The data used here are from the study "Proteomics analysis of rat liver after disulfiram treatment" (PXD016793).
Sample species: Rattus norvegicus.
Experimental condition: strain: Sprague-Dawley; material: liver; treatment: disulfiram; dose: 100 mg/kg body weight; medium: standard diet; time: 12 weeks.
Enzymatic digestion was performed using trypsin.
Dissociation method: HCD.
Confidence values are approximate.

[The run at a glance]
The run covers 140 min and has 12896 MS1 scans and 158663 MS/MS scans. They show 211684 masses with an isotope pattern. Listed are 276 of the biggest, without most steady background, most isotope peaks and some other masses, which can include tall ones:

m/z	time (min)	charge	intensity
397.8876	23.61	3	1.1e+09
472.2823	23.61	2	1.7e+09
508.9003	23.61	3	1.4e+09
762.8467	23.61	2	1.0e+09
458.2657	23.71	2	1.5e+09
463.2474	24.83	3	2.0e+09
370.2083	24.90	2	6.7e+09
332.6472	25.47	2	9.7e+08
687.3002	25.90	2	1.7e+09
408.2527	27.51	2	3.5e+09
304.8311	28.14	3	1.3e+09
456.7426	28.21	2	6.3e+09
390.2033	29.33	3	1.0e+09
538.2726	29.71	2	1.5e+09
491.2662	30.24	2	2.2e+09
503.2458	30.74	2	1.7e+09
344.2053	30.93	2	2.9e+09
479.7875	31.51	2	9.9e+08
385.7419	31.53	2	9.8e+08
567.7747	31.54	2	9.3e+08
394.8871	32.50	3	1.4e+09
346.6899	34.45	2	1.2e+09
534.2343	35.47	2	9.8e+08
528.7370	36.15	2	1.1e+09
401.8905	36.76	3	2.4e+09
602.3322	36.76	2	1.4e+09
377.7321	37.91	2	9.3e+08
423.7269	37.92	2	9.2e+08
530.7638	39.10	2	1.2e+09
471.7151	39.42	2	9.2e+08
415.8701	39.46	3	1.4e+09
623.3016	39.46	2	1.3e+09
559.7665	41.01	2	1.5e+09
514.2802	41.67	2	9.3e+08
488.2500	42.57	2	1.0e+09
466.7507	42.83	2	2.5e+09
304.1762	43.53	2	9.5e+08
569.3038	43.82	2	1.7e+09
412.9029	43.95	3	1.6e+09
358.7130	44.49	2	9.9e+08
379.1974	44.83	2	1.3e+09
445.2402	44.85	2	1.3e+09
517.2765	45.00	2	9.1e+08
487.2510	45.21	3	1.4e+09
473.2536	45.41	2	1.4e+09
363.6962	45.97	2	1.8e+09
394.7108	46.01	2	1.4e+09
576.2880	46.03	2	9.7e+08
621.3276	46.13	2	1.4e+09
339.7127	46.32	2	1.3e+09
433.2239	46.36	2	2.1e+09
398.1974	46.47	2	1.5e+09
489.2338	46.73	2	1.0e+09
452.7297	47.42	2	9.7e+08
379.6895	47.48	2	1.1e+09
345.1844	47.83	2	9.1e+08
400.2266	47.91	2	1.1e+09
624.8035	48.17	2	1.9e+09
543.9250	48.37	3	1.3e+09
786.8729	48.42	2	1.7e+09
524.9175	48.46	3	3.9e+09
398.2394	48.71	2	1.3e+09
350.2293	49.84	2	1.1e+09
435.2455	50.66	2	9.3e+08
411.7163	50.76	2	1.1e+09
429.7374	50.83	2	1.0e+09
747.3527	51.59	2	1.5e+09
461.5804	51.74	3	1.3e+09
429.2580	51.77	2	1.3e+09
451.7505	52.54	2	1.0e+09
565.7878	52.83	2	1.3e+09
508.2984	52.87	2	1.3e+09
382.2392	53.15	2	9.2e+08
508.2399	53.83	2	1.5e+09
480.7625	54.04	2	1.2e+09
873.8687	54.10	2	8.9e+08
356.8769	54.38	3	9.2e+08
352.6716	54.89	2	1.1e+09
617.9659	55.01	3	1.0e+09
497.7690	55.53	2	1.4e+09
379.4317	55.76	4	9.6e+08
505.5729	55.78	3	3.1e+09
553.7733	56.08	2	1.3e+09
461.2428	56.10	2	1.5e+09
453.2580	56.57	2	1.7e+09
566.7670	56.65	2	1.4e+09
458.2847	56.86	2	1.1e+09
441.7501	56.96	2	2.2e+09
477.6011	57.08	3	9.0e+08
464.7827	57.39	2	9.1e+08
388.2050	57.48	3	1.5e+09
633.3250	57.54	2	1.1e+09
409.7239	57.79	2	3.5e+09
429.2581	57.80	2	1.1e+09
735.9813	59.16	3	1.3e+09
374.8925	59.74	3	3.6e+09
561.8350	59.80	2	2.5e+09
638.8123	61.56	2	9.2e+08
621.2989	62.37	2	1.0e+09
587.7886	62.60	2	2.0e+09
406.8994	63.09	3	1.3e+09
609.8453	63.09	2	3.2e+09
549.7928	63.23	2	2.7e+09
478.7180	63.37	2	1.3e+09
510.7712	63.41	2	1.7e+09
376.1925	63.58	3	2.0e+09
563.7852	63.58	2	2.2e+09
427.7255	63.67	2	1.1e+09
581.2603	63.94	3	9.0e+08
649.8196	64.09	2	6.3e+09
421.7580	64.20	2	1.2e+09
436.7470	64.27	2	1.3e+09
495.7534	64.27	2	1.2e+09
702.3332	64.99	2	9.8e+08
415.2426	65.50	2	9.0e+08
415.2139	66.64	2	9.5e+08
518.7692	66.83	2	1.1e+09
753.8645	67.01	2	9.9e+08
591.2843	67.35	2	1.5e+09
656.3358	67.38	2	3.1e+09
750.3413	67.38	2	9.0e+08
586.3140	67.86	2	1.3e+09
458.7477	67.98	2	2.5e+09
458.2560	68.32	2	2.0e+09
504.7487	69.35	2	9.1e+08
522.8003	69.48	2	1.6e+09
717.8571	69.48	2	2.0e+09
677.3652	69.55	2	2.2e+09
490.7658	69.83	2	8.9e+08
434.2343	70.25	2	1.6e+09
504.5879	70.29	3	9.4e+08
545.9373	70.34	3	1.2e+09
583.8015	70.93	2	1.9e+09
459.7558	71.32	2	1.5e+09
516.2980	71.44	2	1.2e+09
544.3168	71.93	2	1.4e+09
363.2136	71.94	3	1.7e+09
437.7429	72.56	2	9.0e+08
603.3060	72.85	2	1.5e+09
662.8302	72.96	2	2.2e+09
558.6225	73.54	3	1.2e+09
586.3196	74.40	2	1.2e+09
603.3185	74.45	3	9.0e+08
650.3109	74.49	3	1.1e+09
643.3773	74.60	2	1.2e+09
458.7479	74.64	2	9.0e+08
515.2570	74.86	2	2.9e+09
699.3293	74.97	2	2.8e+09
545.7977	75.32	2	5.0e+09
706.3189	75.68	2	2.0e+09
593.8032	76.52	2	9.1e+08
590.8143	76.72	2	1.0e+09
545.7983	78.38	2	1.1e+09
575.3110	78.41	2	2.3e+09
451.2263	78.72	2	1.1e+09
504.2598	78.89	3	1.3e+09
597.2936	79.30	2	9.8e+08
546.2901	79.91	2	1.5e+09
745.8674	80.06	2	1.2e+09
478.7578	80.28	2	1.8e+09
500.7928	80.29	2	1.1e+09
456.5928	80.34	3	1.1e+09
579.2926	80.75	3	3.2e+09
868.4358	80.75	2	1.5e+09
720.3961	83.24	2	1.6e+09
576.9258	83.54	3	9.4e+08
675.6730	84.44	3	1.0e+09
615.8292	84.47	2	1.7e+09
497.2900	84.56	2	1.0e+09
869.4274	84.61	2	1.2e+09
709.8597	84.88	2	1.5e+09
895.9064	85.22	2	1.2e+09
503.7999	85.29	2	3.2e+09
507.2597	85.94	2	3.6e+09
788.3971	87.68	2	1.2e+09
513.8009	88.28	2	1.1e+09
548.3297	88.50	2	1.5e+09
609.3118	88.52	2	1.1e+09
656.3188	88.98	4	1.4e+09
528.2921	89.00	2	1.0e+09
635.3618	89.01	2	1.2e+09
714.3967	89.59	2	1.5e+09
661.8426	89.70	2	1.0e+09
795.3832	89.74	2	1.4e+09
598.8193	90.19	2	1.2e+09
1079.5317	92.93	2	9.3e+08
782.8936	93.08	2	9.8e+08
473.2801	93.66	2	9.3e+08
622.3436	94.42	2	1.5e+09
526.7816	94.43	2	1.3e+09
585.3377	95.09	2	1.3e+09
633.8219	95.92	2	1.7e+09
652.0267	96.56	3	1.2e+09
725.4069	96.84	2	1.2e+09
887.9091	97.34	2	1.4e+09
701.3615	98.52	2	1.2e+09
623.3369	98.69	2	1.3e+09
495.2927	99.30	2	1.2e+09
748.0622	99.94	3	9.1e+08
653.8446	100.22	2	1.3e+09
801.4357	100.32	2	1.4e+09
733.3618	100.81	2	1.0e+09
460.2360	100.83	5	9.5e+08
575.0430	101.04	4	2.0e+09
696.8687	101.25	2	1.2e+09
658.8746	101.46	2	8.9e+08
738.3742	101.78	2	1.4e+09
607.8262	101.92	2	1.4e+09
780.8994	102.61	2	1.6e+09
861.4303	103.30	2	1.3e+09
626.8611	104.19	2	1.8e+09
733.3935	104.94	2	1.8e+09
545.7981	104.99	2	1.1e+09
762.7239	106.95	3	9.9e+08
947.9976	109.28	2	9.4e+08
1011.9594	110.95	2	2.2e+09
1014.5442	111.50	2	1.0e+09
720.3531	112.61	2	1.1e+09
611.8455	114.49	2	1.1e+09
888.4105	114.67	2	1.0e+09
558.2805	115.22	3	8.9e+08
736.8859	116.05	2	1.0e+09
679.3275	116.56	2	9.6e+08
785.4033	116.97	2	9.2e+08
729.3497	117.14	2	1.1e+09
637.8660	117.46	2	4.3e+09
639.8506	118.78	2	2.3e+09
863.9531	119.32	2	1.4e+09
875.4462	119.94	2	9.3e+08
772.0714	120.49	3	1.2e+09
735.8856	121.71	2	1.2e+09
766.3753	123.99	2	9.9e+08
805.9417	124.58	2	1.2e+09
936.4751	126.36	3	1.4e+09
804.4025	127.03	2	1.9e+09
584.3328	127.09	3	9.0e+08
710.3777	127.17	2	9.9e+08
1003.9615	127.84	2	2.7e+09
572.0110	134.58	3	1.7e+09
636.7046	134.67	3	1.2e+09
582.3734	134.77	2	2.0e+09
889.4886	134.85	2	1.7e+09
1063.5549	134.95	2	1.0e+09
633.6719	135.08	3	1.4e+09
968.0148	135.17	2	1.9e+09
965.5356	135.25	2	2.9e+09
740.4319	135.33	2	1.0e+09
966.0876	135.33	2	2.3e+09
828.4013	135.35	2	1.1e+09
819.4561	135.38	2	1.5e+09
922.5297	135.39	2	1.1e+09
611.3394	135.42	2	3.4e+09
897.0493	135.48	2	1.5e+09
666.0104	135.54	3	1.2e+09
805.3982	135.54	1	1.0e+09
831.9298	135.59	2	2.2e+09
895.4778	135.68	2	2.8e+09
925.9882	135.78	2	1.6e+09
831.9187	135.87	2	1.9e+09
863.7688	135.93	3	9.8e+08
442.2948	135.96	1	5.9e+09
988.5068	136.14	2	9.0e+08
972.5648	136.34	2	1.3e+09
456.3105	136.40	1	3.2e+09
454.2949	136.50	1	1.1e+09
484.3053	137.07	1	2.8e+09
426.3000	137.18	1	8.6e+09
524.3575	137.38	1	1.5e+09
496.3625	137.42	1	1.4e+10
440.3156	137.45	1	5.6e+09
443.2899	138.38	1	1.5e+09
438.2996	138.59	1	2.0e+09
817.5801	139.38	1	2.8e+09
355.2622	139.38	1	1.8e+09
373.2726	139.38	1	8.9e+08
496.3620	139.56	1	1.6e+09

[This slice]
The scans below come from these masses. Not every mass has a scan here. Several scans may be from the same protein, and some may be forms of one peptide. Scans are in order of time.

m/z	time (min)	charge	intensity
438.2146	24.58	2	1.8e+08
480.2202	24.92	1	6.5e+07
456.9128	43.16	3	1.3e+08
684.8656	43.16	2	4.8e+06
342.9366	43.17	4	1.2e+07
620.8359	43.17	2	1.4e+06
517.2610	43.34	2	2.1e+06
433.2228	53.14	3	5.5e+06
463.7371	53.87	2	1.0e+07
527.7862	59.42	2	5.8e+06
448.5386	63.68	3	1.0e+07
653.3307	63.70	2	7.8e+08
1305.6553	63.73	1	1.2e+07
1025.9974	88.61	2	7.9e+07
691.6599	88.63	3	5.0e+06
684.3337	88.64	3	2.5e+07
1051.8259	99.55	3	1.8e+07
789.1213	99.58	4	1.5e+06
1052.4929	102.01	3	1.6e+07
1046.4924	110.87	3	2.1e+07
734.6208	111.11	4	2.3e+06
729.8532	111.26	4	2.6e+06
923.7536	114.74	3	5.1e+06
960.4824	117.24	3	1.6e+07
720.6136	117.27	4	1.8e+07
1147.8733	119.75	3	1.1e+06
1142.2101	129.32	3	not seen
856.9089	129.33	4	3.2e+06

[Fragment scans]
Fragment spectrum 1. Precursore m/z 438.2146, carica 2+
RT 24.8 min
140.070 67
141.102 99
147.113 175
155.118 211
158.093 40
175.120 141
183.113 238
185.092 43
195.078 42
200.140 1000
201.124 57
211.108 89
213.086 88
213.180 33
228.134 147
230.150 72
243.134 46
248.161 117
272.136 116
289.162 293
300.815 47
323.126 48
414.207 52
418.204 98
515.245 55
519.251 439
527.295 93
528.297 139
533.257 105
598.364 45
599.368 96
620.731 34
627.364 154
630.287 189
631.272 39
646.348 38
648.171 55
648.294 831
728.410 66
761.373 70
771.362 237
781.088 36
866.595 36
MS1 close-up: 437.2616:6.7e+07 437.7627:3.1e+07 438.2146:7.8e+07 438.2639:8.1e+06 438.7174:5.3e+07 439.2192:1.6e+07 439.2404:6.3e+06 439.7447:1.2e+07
Best match: NLETENR
Probability correct: 0.99
Other candidates: none close
What each peak is: 158.093: y1-NH3, 175.120: y1, 200.140: a2, 211.108: b2-NH3, 228.134: b2, 243.134: LE internal, 272.136: y2-NH3, 289.162: y2, 418.204: y3, 519.251: y4, 630.287: y5-H2O, 631.272: y5-NH3, 648.294: y5, 761.373: y6

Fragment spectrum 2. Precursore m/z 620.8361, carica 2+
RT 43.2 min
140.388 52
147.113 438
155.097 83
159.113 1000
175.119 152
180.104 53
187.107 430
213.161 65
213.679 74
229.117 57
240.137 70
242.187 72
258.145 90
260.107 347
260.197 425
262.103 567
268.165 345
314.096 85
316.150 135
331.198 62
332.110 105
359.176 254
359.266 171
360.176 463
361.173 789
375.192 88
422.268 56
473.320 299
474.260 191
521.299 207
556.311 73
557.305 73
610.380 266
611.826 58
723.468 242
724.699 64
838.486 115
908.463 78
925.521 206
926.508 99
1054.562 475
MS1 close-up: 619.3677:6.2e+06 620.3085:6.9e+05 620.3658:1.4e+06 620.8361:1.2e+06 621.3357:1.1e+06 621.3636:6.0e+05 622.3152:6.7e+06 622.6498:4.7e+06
Best match: SVESDIHGLRK
Probability correct: 0.99
Other candidates: none close
What each peak is: 147.113: y1, 159.113: a2, 187.107: b2, 229.117: VE internal, 314.096: ESD-H2O internal, 316.150: b3, 332.110: ESD internal, 473.320: y4, 610.380: y5, 611.826: prec-H2O²⁺, 723.468: y6, 838.486: y7, 925.521: y8, 1054.562: y9

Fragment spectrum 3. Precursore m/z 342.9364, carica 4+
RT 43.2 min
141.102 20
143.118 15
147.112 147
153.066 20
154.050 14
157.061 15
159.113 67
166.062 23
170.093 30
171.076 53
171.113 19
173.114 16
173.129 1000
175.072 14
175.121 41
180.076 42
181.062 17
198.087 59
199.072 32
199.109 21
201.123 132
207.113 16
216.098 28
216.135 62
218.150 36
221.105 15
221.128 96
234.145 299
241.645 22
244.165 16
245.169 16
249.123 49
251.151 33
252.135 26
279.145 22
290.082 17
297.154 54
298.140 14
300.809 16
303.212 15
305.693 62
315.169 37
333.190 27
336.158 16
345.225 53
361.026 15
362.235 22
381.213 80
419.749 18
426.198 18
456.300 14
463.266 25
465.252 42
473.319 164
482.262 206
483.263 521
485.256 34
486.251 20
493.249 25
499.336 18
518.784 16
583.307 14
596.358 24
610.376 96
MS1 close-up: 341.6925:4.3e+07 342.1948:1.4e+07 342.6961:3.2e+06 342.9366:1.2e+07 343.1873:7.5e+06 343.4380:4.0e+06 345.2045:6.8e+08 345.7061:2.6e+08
Relative to scan 2, this peptide measures about 128.06 Da heavier. The two peak together, so the shorter may have broken off the longer in the ion source. Recurring here: that scan's y1, y4 and y5. Moved by the same mass: scan 2's b2 to 315.169 (b3 here).
Best match: QSVESDIHGLRK
Probability correct: 0.99
Other candidates: none close
What each peak is: 147.112: y1, 198.087: b2-H2O, 199.072: b2-NH3, 216.098: b2, 297.154: b3-H2O, 298.140: b3-NH3, 303.212: y2, 305.693: y5²⁺, 315.169: b3, 362.235: y6²⁺, 419.749: y7²⁺, 426.198: b4-H2O, 456.300: y4-NH3, 463.266: y8²⁺, 473.319: y4, 518.784: y9-H2O²⁺, 610.376: y5

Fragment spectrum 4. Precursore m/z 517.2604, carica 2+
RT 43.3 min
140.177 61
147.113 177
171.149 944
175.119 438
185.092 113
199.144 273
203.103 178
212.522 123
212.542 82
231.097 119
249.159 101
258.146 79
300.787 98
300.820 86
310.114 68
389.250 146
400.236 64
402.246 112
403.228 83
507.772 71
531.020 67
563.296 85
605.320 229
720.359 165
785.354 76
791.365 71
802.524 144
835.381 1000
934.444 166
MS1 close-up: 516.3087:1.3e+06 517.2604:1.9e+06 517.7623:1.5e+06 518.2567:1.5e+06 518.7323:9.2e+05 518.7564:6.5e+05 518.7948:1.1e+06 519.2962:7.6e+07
Best match: VVDDTN[+0.9840]ITR
Probability correct: 0.98
Other candidates: none close
What each peak is: 171.149: a2, 175.119: y1, 199.144: b2, 389.250: y3, 605.320: y5, 720.359: y6, 835.381: y7, 934.444: y8

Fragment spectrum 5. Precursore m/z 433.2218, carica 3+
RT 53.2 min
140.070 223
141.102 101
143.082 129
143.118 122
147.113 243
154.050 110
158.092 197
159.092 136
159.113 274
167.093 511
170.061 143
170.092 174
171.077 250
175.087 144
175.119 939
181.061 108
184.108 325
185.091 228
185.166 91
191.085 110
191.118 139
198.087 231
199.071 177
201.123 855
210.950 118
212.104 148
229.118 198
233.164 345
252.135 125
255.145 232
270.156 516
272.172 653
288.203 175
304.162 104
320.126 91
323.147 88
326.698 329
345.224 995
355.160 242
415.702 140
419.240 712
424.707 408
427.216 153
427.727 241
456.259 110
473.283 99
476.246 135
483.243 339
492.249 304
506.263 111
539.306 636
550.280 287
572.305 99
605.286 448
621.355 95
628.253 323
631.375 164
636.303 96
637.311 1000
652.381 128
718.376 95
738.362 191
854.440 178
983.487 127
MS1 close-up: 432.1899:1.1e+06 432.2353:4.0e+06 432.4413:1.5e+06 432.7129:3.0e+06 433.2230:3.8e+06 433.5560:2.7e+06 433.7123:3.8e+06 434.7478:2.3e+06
Relative to scan 3, this peptide measures about 71.07 Da lighter. Moved by the same mass, divided by the ion's charge: that scan's y5 to 539.306 (y4 here), y5²⁺ to 270.156 (y4²⁺ here), y6²⁺ to 326.698 (y5²⁺ here), y8²⁺ to 427.727 (y7²⁺ here).
Best match: QSVESDIH[+57.0215]GLR
Probability correct: 0.90
Other candidates: none close
What each peak is: 158.092: y1-NH3, 175.119: y1, 198.087: b2-H2O, 199.071: b2-NH3, 270.156: y4²⁺, 288.203: y2, 326.698: y5²⁺, 345.224: y3, 427.216: prec-H2O³⁺, 427.727: y7²⁺, 483.243: y8-H2O²⁺, 492.249: y8²⁺, 539.306: y4, 628.253: b6-H2O, 854.440: y7, 983.487: y8

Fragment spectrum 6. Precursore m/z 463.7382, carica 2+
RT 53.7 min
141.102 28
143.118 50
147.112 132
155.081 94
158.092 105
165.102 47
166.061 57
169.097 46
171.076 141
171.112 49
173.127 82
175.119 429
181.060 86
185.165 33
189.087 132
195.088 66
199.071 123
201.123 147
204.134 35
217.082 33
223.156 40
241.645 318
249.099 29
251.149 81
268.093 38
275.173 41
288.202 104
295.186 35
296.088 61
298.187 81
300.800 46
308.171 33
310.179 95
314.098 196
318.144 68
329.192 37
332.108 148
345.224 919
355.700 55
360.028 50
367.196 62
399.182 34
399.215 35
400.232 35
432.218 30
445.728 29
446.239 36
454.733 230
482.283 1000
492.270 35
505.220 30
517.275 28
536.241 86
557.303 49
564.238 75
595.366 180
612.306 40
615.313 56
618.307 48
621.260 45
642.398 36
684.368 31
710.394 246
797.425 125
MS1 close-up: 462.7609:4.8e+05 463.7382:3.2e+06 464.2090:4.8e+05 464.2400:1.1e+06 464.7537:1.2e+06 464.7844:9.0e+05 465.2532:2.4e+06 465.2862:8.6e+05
Relative to scan 5, this peptide measures about 371.18 Da lighter. The peaks in common include scan 5's y1, y2 and y3.
Best match: ESDIHGLR
Probability correct: 0.99
Other candidates: none close
What each peak is: 143.118: GL-CO internal, 158.092: y1-NH3, 171.112: GL internal, 175.119: y1, 189.087: a2, 195.088: HG internal, 199.071: b2-H2O, 217.082: b2, 223.156: IH-CO internal, 241.645: y4²⁺, 251.149: IH internal, 288.202: y2, 298.187: y5²⁺, 308.171: IHG internal, 314.098: b3-H2O, 332.108: b3, 345.224: y3, 355.700: y6²⁺, 399.215: y7²⁺, 454.733: prec-H2O²⁺, 482.283: y4, 564.238: b5-H2O, 595.366: y5, 621.260: b6-H2O, 710.394: y6, 797.425: y7

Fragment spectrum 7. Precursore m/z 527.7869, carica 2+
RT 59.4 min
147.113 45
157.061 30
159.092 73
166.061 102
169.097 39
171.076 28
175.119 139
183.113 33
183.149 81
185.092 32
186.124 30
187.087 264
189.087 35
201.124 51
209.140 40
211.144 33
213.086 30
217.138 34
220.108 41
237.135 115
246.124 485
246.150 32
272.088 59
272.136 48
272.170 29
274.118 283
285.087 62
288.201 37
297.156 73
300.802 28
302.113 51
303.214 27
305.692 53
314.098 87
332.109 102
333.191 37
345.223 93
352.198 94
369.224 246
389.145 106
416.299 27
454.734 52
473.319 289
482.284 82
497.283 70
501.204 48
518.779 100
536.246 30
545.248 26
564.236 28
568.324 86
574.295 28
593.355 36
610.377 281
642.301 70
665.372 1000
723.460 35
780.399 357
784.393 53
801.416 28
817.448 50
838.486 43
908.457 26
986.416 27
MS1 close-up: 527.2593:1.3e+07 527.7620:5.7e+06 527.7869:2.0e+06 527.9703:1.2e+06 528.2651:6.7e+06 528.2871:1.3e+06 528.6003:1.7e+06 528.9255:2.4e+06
Relative to scan 6, the neutral mass is about 128.10 Da heavier. The peaks in common include that scan's b3. Shifted by that mass, divided by the ion's charge: that scan's y1 to 303.214 (y2 here), y2 to 416.299 (y3 here), y3 to 473.319 (y4 here), y4 to 610.377 (y5 here), y4²⁺ to 305.692 (y5²⁺ here).
Best match: ESDIHGLRK
Probability correct: 0.99
Other candidates: none close
What each peak is: 147.113: y1, 189.087: a2, 303.214: y2, 305.692: y5²⁺, 314.098: b3-H2O, 332.109: b3, 416.299: y3, 454.734: b8²⁺, 473.319: y4, 518.779: prec-H2O²⁺, 564.236: b5-H2O, 593.355: y5-NH3, 610.377: y5, 723.460: y6, 838.486: y7, 908.457: b8

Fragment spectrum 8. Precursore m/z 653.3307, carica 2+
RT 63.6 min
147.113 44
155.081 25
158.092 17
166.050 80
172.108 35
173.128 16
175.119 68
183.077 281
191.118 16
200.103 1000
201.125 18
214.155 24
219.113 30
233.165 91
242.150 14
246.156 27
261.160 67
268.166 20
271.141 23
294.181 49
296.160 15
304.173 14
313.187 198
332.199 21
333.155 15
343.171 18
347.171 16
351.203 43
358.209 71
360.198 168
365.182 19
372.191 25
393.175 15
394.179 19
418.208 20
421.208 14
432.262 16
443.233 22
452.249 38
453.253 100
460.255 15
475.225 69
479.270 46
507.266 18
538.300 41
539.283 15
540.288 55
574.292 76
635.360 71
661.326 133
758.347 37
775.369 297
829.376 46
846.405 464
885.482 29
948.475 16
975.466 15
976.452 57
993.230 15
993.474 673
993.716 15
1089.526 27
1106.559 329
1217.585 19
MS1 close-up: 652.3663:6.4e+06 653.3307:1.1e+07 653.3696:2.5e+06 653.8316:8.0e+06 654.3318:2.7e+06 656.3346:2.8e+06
Best match: AQIFANSVDNAR
Probability correct: 0.99
Other candidates: none close
What each peak is: 158.092: y1-NH3, 172.108: a2, 175.119: y1, 183.077: b2-NH3, 191.118: FA-CO internal, 200.103: b2, 214.155: QI-CO internal, 219.113: FA internal, 233.165: IF-CO internal, 242.150: QI internal, 246.156: y2, 261.160: IF internal, 296.160: b3-NH3, 313.187: b3, 332.199: IFA internal, 333.155: FAN internal, 343.171: y3-NH3, 360.198: y3, 432.262: a4, 443.233: b4-NH3, 460.255: b4, 475.225: y4, 574.292: y5, 661.326: y6, 758.347: y7-NH3, 775.369: y7, 829.376: y8-NH3, 846.405: y8, 975.466: y9-H2O, 976.452: y9-NH3, 993.474: y9, 1089.526: y10-NH3, 1106.559: y10, 1217.585: y11-NH3
Probable second peptide in the scan: KYEPFSPVPGGK (2+, m/z 653.35): 147.113: y1, 358.209: y4, 421.208: b3, 885.482: y9, 948.475: b8

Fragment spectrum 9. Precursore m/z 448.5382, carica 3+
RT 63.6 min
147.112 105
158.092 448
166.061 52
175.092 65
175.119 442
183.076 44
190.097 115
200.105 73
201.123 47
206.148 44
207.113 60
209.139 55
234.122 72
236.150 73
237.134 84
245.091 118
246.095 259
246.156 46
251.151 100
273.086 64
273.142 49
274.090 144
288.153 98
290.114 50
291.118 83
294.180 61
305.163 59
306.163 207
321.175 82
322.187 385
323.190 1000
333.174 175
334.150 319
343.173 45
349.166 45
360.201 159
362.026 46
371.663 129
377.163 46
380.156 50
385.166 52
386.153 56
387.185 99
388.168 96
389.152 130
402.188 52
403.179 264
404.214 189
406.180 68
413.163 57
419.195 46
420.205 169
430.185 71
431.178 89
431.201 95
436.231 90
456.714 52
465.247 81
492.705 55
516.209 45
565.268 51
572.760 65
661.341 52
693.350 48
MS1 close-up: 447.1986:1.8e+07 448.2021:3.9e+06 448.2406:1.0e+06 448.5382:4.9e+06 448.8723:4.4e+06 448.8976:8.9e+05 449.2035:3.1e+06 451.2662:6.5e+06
Best match: AQIFANSVDNAR plus a calcium ion in place of two protons (+37.947 Da), site not determined
Probability correct: 0.40
Other candidates: none close
What each peak is: 158.092: y1-NH3, 175.119: y1, 183.076: b2-NH3, 200.105: b2, 246.156: y2, 343.173: y3-NH3, 360.201: y3, 516.209: y9²⁺, 572.760: y10²⁺

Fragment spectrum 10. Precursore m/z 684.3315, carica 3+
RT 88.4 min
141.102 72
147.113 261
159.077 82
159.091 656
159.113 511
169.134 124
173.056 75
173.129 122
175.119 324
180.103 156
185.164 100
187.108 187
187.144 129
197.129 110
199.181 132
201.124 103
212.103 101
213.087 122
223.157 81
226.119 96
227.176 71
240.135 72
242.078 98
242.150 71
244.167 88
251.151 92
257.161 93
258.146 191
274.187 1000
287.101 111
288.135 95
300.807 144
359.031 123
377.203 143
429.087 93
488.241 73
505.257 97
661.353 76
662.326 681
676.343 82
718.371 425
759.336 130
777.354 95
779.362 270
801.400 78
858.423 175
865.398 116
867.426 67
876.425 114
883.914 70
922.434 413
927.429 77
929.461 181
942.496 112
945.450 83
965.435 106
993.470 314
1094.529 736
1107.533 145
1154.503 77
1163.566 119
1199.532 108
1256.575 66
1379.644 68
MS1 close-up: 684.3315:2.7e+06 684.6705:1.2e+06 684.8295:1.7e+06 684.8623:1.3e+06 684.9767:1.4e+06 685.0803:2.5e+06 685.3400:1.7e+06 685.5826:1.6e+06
Best match: SVWGGSVGSAGLAGM[+15.9949]GGVQTEK
Probability correct: 0.99
Other candidates: none close
What each peak is: 147.113: y1, 159.091: immonium W, 159.113: a2, 180.103: y3-H2O²⁺, 187.108: b2, 242.150: AGL internal, 258.146: y2-H2O, 377.203: y3, 488.241: y4-NH3, 505.257: y4, 661.353: y6, 718.371: y7, 865.398: y8, 922.434: y9, 927.429: b11-H2O, 945.450: b11, 993.470: y10, 1163.566: y12

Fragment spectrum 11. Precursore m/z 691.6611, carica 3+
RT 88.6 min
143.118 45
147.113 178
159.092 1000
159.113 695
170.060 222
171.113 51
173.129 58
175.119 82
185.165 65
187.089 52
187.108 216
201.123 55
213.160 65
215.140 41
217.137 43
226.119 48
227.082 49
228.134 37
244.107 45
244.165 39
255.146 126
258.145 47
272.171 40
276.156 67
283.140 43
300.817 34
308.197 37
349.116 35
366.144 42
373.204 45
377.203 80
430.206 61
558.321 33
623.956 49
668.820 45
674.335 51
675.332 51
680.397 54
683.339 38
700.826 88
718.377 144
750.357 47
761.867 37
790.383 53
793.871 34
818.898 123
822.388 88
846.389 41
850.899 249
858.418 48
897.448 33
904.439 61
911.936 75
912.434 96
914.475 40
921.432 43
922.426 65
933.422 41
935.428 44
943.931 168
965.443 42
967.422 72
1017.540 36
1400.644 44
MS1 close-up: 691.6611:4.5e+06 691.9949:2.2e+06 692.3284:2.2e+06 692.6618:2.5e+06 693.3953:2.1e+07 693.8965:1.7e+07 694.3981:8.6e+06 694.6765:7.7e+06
Best match: no peptide assigned

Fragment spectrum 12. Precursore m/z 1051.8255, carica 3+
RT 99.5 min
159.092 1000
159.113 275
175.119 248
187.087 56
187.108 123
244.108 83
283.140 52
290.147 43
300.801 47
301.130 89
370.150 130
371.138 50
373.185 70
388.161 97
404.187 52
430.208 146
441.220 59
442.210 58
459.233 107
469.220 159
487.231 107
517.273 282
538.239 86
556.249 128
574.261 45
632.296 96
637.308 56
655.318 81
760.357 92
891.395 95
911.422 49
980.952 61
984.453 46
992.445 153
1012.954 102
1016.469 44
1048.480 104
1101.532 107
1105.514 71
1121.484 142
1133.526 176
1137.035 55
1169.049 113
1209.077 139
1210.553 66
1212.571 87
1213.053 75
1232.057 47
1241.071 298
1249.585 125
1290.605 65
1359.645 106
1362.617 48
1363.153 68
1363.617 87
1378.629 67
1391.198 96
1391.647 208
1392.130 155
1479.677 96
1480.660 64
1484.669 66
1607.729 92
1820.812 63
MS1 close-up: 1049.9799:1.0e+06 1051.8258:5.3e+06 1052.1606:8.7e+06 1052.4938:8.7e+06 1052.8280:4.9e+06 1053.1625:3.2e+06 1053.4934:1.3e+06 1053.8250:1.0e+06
Relative to scan 10, this peptide measures about 1102.48 Da heavier. The peaks in common include scan 10's b2. Shifted by that mass: scan 10's y1 to 1249.585 (y10 here), y3 to 1479.677 (y12 here), y4 to 1607.729 (y13 here).
Best match: SVWGGSVGSAGLAGM[+15.9949]GGVQTEKETMQDLNDR
Probability correct: 0.99
Other candidates: none close
What each peak is: 159.092: immonium W, 159.113: a2, 175.119: y1, 187.108: b2, 244.108: WG internal, 290.147: y2, 301.130: WGG internal, 373.185: b3, 388.161: WGGS internal, 404.187: y3, 430.208: b4, 459.233: a5, 469.220: b5-H2O, 487.231: b5, 517.273: y4, 556.249: b6-H2O, 574.261: b6, 632.296: y5, 655.318: b7-H2O, 760.357: y6, 891.395: y7, 980.952: y18-CH4SO²⁺, 984.453: y17²⁺, 992.445: y8, 1012.954: y18²⁺, 1016.469: y19-CH4SO²⁺, 1048.480: y19²⁺, 1101.532: y21-CH4SO²⁺, 1121.484: y9, 1133.526: y21²⁺, 1169.049: y22²⁺, 1209.077: y24-CH4SO²⁺, 1212.571: y23²⁺, 1232.057: y24-H2O²⁺, 1241.071: y24²⁺, 1249.585: y10, 1290.605: y25²⁺, 1362.617: y27²⁺, 1378.629: y11, 1479.677: y12, 1607.729: y13

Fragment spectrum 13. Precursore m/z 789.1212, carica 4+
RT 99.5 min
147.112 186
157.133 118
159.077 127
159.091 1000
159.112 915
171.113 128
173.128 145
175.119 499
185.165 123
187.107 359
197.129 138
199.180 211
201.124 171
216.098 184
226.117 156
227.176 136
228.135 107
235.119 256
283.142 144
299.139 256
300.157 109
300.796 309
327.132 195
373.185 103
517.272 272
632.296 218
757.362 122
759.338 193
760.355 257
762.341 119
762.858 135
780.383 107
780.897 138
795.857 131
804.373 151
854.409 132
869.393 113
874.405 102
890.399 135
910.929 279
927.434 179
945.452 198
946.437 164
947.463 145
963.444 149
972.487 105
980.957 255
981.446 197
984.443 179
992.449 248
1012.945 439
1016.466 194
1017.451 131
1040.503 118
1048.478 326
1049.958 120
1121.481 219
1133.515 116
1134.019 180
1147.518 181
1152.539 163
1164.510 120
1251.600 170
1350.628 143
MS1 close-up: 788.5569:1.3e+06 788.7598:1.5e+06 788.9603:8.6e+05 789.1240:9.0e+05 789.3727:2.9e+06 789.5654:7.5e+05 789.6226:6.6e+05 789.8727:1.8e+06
Same neutral mass as scan 12, in a different charge state and at about the same time. Recurring here: scan 12's y5, y6, y8, y9, y17²⁺, y18²⁺, y19²⁺ and y21²⁺.
Best match: SVWGGSVGSAGLAGM[+15.9949]GGVQTEKETMQDLNDR
Probability correct: 0.99
Other candidates: none close
What each peak is: 159.077: SA internal, 159.091: immonium W, 159.112: a2, 171.113: GL internal, 175.119: y1, 187.107: b2, 216.098: GSA internal, 228.135: VQ internal, 373.185: b3, 517.272: y4, 632.296: y5, 760.355: y6, 795.857: y13-NH3²⁺, 804.373: y13²⁺, 910.929: y16²⁺, 927.434: b11-H2O, 945.452: b11, 980.957: y18-CH4SO²⁺, 984.443: y17²⁺, 992.449: y8, 1012.945: y18²⁺, 1016.466: y19-CH4SO²⁺, 1040.503: b12-H2O, 1048.478: y19²⁺, 1121.481: y9, 1133.515: y21²⁺, 1134.019: y21²⁺ isotope

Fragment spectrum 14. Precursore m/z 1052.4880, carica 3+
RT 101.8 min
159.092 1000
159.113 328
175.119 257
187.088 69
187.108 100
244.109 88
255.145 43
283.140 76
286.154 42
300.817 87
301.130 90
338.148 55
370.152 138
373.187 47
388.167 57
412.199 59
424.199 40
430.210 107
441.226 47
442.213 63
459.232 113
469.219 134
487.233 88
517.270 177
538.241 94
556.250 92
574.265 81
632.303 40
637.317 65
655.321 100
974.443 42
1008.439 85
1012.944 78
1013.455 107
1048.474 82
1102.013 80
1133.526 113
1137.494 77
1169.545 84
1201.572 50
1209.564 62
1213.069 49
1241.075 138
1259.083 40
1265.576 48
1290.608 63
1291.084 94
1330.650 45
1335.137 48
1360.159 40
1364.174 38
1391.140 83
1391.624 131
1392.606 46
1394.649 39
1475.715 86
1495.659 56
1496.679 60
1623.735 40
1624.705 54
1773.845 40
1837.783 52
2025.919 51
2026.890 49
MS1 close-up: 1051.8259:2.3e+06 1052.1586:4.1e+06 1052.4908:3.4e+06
Best match: SVWGGSVGSAGLAGMGGVQTEKETM[+15.9949]QDLNDR selected as M+2
Probability correct: 0.99
Other candidates: none close
What each peak is: 159.092: immonium W, 159.113: a2, 175.119: y1, 187.108: b2, 244.109: WG internal, 286.154: VW internal, 301.130: WGG internal, 373.187: b3, 412.199: b4-H2O, 430.210: b4, 459.232: a5, 469.219: b5-H2O, 487.233: b5, 517.270: y4, 556.250: b6-H2O, 574.265: b6, 632.303: y5, 655.321: b7-H2O, 1008.439: y8, 1012.944: y18²⁺, 1048.474: y19²⁺, 1133.526: y21²⁺, 1137.494: y9, 1241.075: y24²⁺, 1265.576: y10, 1290.608: y25²⁺, 1391.140: y28²⁺, 1394.649: y11, 1495.659: y12, 1623.735: y13

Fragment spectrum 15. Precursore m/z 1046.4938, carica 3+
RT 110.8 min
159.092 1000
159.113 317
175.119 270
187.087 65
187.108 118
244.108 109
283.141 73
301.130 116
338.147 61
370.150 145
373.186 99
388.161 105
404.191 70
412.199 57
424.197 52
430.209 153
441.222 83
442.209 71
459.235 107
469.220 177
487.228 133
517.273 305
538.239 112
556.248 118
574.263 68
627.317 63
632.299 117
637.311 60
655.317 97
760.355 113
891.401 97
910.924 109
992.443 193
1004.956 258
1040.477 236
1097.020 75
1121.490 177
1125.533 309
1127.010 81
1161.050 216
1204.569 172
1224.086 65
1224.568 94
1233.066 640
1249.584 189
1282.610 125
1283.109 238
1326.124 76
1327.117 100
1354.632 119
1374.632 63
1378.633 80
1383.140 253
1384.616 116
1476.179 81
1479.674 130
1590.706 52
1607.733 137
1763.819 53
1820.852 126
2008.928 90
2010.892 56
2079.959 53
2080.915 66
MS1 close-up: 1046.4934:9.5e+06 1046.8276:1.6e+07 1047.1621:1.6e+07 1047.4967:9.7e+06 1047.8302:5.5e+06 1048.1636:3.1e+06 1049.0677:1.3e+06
Compared with scan 12, the neutral mass is about 16.00 Da lighter. Recurring here: scan 12's y6, y7, y8, y9, y10, y11, y12 and y13. Shifted by that mass, divided by the ion's charge: that scan's y18²⁺ to 1004.956, y19²⁺ to 1040.477, y21²⁺ to 1125.533, y22²⁺ to 1161.050, y23²⁺ to 1204.569.
Best match: SVWGGSVGSAGLAGMGGVQTEKETMQDLNDR
Probability correct: 0.99
Other candidates: none close
What each peak is: 159.092: immonium W, 159.113: a2, 175.119: y1, 187.108: b2, 244.108: WG internal, 301.130: WGG internal, 373.186: b3, 388.161: WGGS internal, 404.191: y3, 412.199: b4-H2O, 430.209: b4, 459.235: a5, 469.220: b5-H2O, 487.228: b5, 517.273: y4, 556.248: b6-H2O, 574.263: b6, 632.299: y5, 655.317: b7-H2O, 760.355: y6, 891.401: y7, 910.924: y16²⁺, 992.443: y8, 1004.956: y18²⁺, 1040.477: y19²⁺, 1097.020: y20²⁺, 1121.490: y9, 1125.533: y21²⁺, 1161.050: y22²⁺, 1204.569: y23²⁺, 1224.568: y24-NH3²⁺, 1233.066: y24²⁺, 1249.584: y10, 1282.610: y25²⁺, 1283.109: y25²⁺ isotope, 1326.124: y26²⁺, 1354.632: y27²⁺, 1374.632: b16, 1378.633: y11, 1383.140: y28²⁺, 1476.179: y29²⁺, 1479.674: y12, 1590.706: y13-NH3, 1607.733: y13, 1763.819: y15, 1820.852: y16, 2008.928: y18, 2079.959: y19

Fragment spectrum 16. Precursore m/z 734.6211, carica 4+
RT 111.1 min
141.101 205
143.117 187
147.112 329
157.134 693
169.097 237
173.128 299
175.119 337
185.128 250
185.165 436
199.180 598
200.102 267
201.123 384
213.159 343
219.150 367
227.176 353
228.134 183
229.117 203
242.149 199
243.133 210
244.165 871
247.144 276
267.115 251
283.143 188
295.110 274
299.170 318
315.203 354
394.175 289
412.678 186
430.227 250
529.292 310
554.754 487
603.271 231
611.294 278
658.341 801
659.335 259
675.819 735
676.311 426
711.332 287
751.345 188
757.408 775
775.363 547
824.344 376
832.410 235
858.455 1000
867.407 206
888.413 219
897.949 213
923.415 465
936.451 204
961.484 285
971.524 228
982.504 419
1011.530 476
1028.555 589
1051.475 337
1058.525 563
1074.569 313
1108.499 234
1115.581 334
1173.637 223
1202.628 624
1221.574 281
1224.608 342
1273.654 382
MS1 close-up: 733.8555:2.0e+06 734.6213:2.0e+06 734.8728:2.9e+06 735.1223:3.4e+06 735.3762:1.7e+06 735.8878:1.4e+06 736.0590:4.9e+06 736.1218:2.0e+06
Best match: K[+57.0215]NHEEEVQGLEAQIASSGLTVEVDAPK
Probability correct: 0.35
Other candidates: [+57.0215]-KNHEEEVQGLEAQIASSGLTVEVDAPK, probability 0.25; KNH[+57.0215]EEEVQGLEAQIASSGLTVEVDAPK, probability 0.15
What each peak is (first sequence): 141.101: AP-CO internal, 147.112: y1, 157.134: IA-CO internal, 169.097: AP internal, 173.128: TV-CO internal, 185.128: IA internal, 200.102: AQ internal, 201.123: TV internal, 228.134: VQ internal, 229.117: EV internal, 242.149: QI internal, 243.133: LE internal, 244.165: y2, 283.143: b2-NH3, 299.170: QGL internal, 315.203: y3, 412.678: b6²⁺, 430.227: y4, 529.292: y5, 554.754: b9²⁺, 611.294: b10²⁺, 658.341: y6, 675.819: b11²⁺, 711.332: b12²⁺, 757.408: y7, 775.363: b13²⁺, 824.344: b6, 858.455: y8, 923.415: b7, 971.524: y9, 1011.530: y10-NH3, 1028.555: y10, 1051.475: b8, 1108.499: b9, 1115.581: y11, 1202.628: y12, 1221.574: b10, 1273.654: y13

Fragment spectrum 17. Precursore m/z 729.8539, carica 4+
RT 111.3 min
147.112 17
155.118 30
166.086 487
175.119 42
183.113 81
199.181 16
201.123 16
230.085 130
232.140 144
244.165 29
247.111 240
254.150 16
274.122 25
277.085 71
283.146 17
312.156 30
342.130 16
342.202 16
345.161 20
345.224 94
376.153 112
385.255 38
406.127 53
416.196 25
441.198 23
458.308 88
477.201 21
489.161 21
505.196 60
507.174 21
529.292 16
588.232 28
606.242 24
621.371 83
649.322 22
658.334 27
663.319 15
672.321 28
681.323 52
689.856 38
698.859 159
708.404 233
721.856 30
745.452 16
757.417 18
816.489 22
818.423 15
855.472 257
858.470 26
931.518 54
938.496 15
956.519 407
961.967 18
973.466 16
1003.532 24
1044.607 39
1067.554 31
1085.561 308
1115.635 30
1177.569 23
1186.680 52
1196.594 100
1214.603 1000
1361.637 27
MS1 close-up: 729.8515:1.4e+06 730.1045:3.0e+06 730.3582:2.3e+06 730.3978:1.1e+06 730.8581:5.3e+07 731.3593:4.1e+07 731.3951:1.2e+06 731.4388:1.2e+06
Best match: KNHEEEVQGLEAQIASSGLTVEVDAPK + a calcium ion in place of two protons (+37.947 Da) (site open)
Probability correct: 0.40
Other candidates: none close
What each peak is: 147.112: y1, 244.165: y2, 529.292: y5, 658.334: y6, 757.417: y7, 858.470: y8, 961.967: y19²⁺

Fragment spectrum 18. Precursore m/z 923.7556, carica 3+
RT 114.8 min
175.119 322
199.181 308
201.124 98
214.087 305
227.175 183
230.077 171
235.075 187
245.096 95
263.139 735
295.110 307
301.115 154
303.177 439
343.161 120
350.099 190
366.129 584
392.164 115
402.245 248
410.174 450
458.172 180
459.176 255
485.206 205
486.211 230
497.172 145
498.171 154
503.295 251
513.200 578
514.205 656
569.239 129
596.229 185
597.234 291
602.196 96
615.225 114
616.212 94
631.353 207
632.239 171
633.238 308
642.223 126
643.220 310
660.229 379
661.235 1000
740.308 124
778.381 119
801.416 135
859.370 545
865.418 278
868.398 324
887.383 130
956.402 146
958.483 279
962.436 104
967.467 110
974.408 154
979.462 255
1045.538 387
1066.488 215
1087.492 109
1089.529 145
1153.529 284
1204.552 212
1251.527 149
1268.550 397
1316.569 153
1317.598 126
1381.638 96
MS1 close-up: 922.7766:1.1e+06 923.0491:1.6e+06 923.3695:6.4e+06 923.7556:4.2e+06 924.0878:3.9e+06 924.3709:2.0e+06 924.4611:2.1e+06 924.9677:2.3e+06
Best match: LLEDGEDFGLNNALDSSNSM[+15.9949]QTVQR
Probability correct: 0.99
Other candidates: none close
What each peak is: 175.119: y1, 199.181: a2, 227.175: b2, 303.177: y2, 402.245: y3, 503.295: y4, 631.353: y5, 778.381: y6, 801.416: y7-CH4SO, 865.418: y7, 962.436: y8-NH3, 979.462: y8, 1066.488: y9, 1089.529: y10-CH4SO, 1153.529: y10, 1204.552: y11-CH4SO, 1251.527: y11-NH3, 1268.550: y11, 1317.598: b12, 1381.638: y12

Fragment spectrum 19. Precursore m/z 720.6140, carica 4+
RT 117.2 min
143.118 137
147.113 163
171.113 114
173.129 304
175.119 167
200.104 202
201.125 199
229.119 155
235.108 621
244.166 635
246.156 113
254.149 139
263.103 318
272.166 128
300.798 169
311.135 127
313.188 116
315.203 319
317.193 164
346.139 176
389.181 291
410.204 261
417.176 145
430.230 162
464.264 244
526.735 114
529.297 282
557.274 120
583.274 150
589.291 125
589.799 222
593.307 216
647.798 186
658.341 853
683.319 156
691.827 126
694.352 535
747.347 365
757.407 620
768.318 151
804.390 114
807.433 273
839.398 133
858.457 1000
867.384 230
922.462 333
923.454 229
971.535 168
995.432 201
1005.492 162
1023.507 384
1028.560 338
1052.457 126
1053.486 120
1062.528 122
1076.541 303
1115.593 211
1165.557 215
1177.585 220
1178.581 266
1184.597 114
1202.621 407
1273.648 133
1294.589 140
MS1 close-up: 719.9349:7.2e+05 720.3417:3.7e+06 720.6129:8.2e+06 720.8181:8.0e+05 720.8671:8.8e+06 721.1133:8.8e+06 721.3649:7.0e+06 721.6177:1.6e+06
Best match: KN[+0.9840]HEEEVQGLEAQIASSGLTVEVDAPK
Probability correct: 0.90
Other candidates: none close
What each peak is: 143.118: GL-CO internal, 147.113: y1, 171.113: GL internal, 173.129: TV-CO internal, 200.104: AQ internal, 201.125: TV internal, 229.119: EV internal, 244.166: y2, 311.135: b5-H2O²⁺, 313.188: AQI internal, 315.203: y3, 389.181: b10³⁺, 430.230: y4, 526.735: b9²⁺, 529.297: y5, 583.274: b10²⁺, 593.307: y12-NH3²⁺, 647.798: b11²⁺, 658.341: y6, 683.319: b12²⁺, 747.347: b13²⁺, 757.407: y7, 768.318: b6, 839.398: b15²⁺, 858.457: y8, 867.384: b7, 971.535: y9, 995.432: b8, 1028.560: y10, 1052.457: b9, 1053.486: b20-NH3²⁺, 1115.593: y11, 1165.557: b10, 1184.597: y12-H2O, 1202.621: y12, 1273.648: y13, 1294.589: b11

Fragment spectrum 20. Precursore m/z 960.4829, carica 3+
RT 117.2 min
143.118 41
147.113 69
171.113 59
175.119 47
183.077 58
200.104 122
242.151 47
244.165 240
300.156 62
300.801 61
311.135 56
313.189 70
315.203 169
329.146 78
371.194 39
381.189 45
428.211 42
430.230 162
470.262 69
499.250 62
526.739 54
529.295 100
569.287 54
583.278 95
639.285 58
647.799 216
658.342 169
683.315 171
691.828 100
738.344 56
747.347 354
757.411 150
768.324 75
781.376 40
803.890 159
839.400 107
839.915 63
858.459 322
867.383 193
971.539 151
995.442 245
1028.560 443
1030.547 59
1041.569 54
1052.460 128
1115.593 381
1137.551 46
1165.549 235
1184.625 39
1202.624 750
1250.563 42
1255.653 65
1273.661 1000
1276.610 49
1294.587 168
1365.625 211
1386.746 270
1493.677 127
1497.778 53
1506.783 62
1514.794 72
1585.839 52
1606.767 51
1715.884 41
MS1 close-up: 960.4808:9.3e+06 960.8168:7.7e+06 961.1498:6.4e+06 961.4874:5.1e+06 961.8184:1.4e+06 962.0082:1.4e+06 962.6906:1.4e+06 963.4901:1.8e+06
Same neutral mass as scan 19, at another charge and at about the same time. Shared peaks include scan 19's y6, y7, y8, y9, y10, y11, y12 and y13.
Best match: KN[+0.9840]HEEEVQGLEAQIASSGLTVEVDAPK
Probability correct: 0.65
Other candidates: none close
What each peak is: 143.118: GL-CO internal, 147.113: y1, 171.113: GL internal, 200.104: AQ internal, 242.151: QI internal, 244.165: y2, 300.156: GLE internal, 311.135: b5-H2O²⁺, 313.189: AQI internal, 315.203: y3, 329.146: EAQ internal, 371.194: GLEA internal, 381.189: b3, 428.211: QGLE internal, 430.230: y4, 526.739: b9²⁺, 529.295: y5, 583.278: b10²⁺, 647.799: b11²⁺, 658.342: y6, 683.315: b12²⁺, 738.344: b13-H2O²⁺, 747.347: b13²⁺, 757.411: y7, 768.324: b6, 803.890: b14²⁺, 839.400: b15²⁺, 858.459: y8, 867.383: b7, 971.539: y9, 995.442: b8, 1028.560: y10, 1052.460: b9, 1115.593: y11, 1137.551: a10, 1165.549: b10, 1184.625: y12-H2O, 1202.624: y12, 1255.653: y13-H2O, 1273.661: y13, 1294.587: b11, 1365.625: b12, 1386.746: y14, 1493.677: b13, 1497.778: y15-NH3, 1514.794: y15, 1585.839: y16, 1606.767: b14

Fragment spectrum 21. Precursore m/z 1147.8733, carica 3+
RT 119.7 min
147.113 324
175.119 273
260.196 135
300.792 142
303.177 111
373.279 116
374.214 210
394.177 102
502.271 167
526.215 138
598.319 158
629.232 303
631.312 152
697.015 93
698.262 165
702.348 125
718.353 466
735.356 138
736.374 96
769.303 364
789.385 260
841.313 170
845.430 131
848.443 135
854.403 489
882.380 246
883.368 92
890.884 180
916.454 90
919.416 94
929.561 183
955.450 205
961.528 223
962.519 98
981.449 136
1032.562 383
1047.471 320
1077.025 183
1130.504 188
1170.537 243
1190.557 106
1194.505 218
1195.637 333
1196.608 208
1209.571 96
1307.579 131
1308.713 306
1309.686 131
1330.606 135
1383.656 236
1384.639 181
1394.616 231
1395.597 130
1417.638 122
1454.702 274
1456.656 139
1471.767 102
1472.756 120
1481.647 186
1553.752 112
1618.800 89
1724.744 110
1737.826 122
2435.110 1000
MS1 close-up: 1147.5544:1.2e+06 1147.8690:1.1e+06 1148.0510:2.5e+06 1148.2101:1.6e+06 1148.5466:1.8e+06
Best match: AFIHHELLAYLYSSADQSSLM[+15.9949]EESAEQAQR selected as M+1
Probability correct: 0.99
Other candidates: none close
What each peak is: 175.119: y1, 303.177: y2, 374.214: y3, 502.271: y4, 598.319: b10²⁺, 631.312: y5, 702.348: y6, 735.356: b6, 789.385: y7, 848.443: b7, 916.454: b16²⁺, 961.528: b8, 1032.562: b9, 1047.471: y9, 1130.504: y10-CH4SO, 1194.505: y10, 1195.637: b10, 1307.579: y11, 1308.713: b11, 1394.616: y12, 1471.767: b12, 1481.647: y13, 1724.744: y15

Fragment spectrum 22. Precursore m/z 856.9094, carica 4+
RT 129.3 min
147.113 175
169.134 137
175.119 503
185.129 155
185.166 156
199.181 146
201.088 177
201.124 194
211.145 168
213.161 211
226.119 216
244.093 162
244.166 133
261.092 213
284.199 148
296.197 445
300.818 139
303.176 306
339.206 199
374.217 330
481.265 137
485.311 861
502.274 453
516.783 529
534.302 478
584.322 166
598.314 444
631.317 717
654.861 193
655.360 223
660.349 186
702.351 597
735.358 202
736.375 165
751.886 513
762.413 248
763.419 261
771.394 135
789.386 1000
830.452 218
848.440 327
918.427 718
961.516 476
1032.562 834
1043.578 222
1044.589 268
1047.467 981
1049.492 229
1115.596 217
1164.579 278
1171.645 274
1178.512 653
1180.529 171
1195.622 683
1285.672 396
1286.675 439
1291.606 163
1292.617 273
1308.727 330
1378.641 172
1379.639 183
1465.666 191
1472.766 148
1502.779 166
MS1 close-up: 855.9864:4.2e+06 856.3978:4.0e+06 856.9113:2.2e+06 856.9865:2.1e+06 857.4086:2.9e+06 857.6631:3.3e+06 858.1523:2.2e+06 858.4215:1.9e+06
Best match: AFIHHELLAYLYSSADQSSLMEESAEQAQR
Probability correct: 0.99
Other candidates: none close
What each peak is: 175.119: y1, 185.129: LA internal, 201.088: AE internal, 201.124: SL internal, 244.093: DQ internal, 261.092: ME internal, 303.176: y2, 374.217: y3, 481.265: b8²⁺, 502.274: y4, 516.783: b9²⁺, 598.314: b10²⁺, 631.317: y5, 654.861: b11²⁺, 655.360: b11²⁺ isotope, 702.351: y6, 735.358: b6, 789.386: y7, 848.440: b7, 918.427: y8, 961.516: b8, 1032.562: b9, 1047.467: y9, 1178.512: y10, 1195.622: b10, 1291.606: y11, 1308.727: b11, 1378.641: y12, 1379.639: y12 isotope, 1465.666: y13

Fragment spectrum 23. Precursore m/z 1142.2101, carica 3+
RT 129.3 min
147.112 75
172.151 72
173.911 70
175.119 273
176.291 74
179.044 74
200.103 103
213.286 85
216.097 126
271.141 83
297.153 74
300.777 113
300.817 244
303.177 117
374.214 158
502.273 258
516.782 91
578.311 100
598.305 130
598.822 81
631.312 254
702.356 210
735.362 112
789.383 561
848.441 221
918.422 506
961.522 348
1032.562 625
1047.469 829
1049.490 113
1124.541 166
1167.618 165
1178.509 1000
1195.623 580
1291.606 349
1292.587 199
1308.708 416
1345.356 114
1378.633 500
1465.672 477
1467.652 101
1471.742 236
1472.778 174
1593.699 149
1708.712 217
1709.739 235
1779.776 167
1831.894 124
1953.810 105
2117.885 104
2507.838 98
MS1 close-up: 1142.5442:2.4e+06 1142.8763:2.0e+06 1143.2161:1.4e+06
Same neutral mass as scan 22, in a different charge state and at about the same time. Shared peaks include scan 22's y6, y7, y8, y9, y10, y11, y12 and y13.
Best match: AFIHHELLAYLYSSADQSSLMEESAEQAQR
Probability correct: 0.99
Other candidates: none close
What each peak is: 175.119: y1, 200.103: QA internal, 216.097: QS internal, 303.177: y2, 374.214: y3, 502.273: y4, 516.782: b9²⁺, 631.312: y5, 702.356: y6, 735.362: b6, 789.383: y7, 848.441: b7, 918.422: y8, 961.522: b8, 1032.562: b9, 1047.469: y9, 1178.509: y10, 1195.623: b10, 1291.606: y11, 1308.708: b11, 1378.633: y12, 1465.672: y13, 1593.699: y14, 1779.776: y16, 1831.894: b16

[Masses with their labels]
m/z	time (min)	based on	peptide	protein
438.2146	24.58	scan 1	NLETENR	Krt18 (or a close relative)
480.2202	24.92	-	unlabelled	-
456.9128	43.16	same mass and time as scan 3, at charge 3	QSVESDIHGLRK	Krt18 (or a close relative)
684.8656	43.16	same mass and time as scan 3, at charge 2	QSVESDIHGLRK	Krt18 (or a close relative)
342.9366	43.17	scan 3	QSVESDIHGLRK	Krt18 (or a close relative)
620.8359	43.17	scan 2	SVESDIHGLRK	Krt18 (or a close relative)
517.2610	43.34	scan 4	VVDDTN[+0.9840]ITR	Krt18 (or a close relative)
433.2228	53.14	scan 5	QSVESDIH[+57.0215]GLR	Krt18 (or a close relative)
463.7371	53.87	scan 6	ESDIHGLR	Krt18 (or a close relative)
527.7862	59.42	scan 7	ESDIHGLRK	Krt18 (or a close relative)
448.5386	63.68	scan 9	AQIFANSVDNAR + a calcium ion in place of two protons (+37.947 Da) (site open) (only a guess)	Krt18 (or a close relative), if the peptide is right
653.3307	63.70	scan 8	AQIFANSVDNAR	Krt18 (or a close relative)
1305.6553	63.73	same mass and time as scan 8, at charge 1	AQIFANSVDNAR	Krt18 (or a close relative)
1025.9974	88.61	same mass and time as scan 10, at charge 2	SVWGGSVGSAGLAGM[+15.9949]GGVQTEK	Krt18 (or a close relative)
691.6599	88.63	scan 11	unlabelled	-
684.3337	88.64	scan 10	SVWGGSVGSAGLAGM[+15.9949]GGVQTEK	Krt18 (or a close relative)
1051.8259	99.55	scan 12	SVWGGSVGSAGLAGM[+15.9949]GGVQTEKETMQDLNDR	Krt18 (or a close relative)
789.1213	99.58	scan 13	SVWGGSVGSAGLAGM[+15.9949]GGVQTEKETMQDLNDR	Krt18 (or a close relative)
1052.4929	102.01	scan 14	SVWGGSVGSAGLAGMGGVQTEKETM[+15.9949]QDLNDR selected as M+2	Krt18 (or a close relative)
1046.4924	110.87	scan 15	SVWGGSVGSAGLAGMGGVQTEKETMQDLNDR	Krt18 (or a close relative)
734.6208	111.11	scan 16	K[+57.0215]NHEEEVQGLEAQIASSGLTVEVDAPK (only a guess)	Krt18 (or a close relative), if the peptide is right
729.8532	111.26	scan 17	KNHEEEVQGLEAQIASSGLTVEVDAPK and a calcium ion in place of two protons (+37.947 Da), position not fixed by the fragments (only a guess)	Krt18 (or a close relative), if the peptide is right
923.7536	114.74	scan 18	LLEDGEDFGLNNALDSSNSM[+15.9949]QTVQR	a variant or close relative of Krt18
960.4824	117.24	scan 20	KN[+0.9840]HEEEVQGLEAQIASSGLTVEVDAPK (uncertain)	Krt18 (or a close relative), if the peptide is right
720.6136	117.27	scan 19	KN[+0.9840]HEEEVQGLEAQIASSGLTVEVDAPK	Krt18 (or a close relative)
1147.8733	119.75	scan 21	AFIHHELLAYLYSSADQSSLM[+15.9949]EESAEQAQR selected as M+1	Dnm2
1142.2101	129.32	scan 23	AFIHHELLAYLYSSADQSSLMEESAEQAQR	Dnm2
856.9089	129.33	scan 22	AFIHHELLAYLYSSADQSSLMEESAEQAQR	Dnm2

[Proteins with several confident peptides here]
- Scans 1, 2, 3, 4, 5, 6, 7, 8, 10, 12, 13, 14, 15, 18 and 19: 12 peptides of Keratin, type I cytoskeletal 18 (Krt18, Q5BJY9) or of its close relatives. Scans 9, 16, 17 and 20 may belong here too.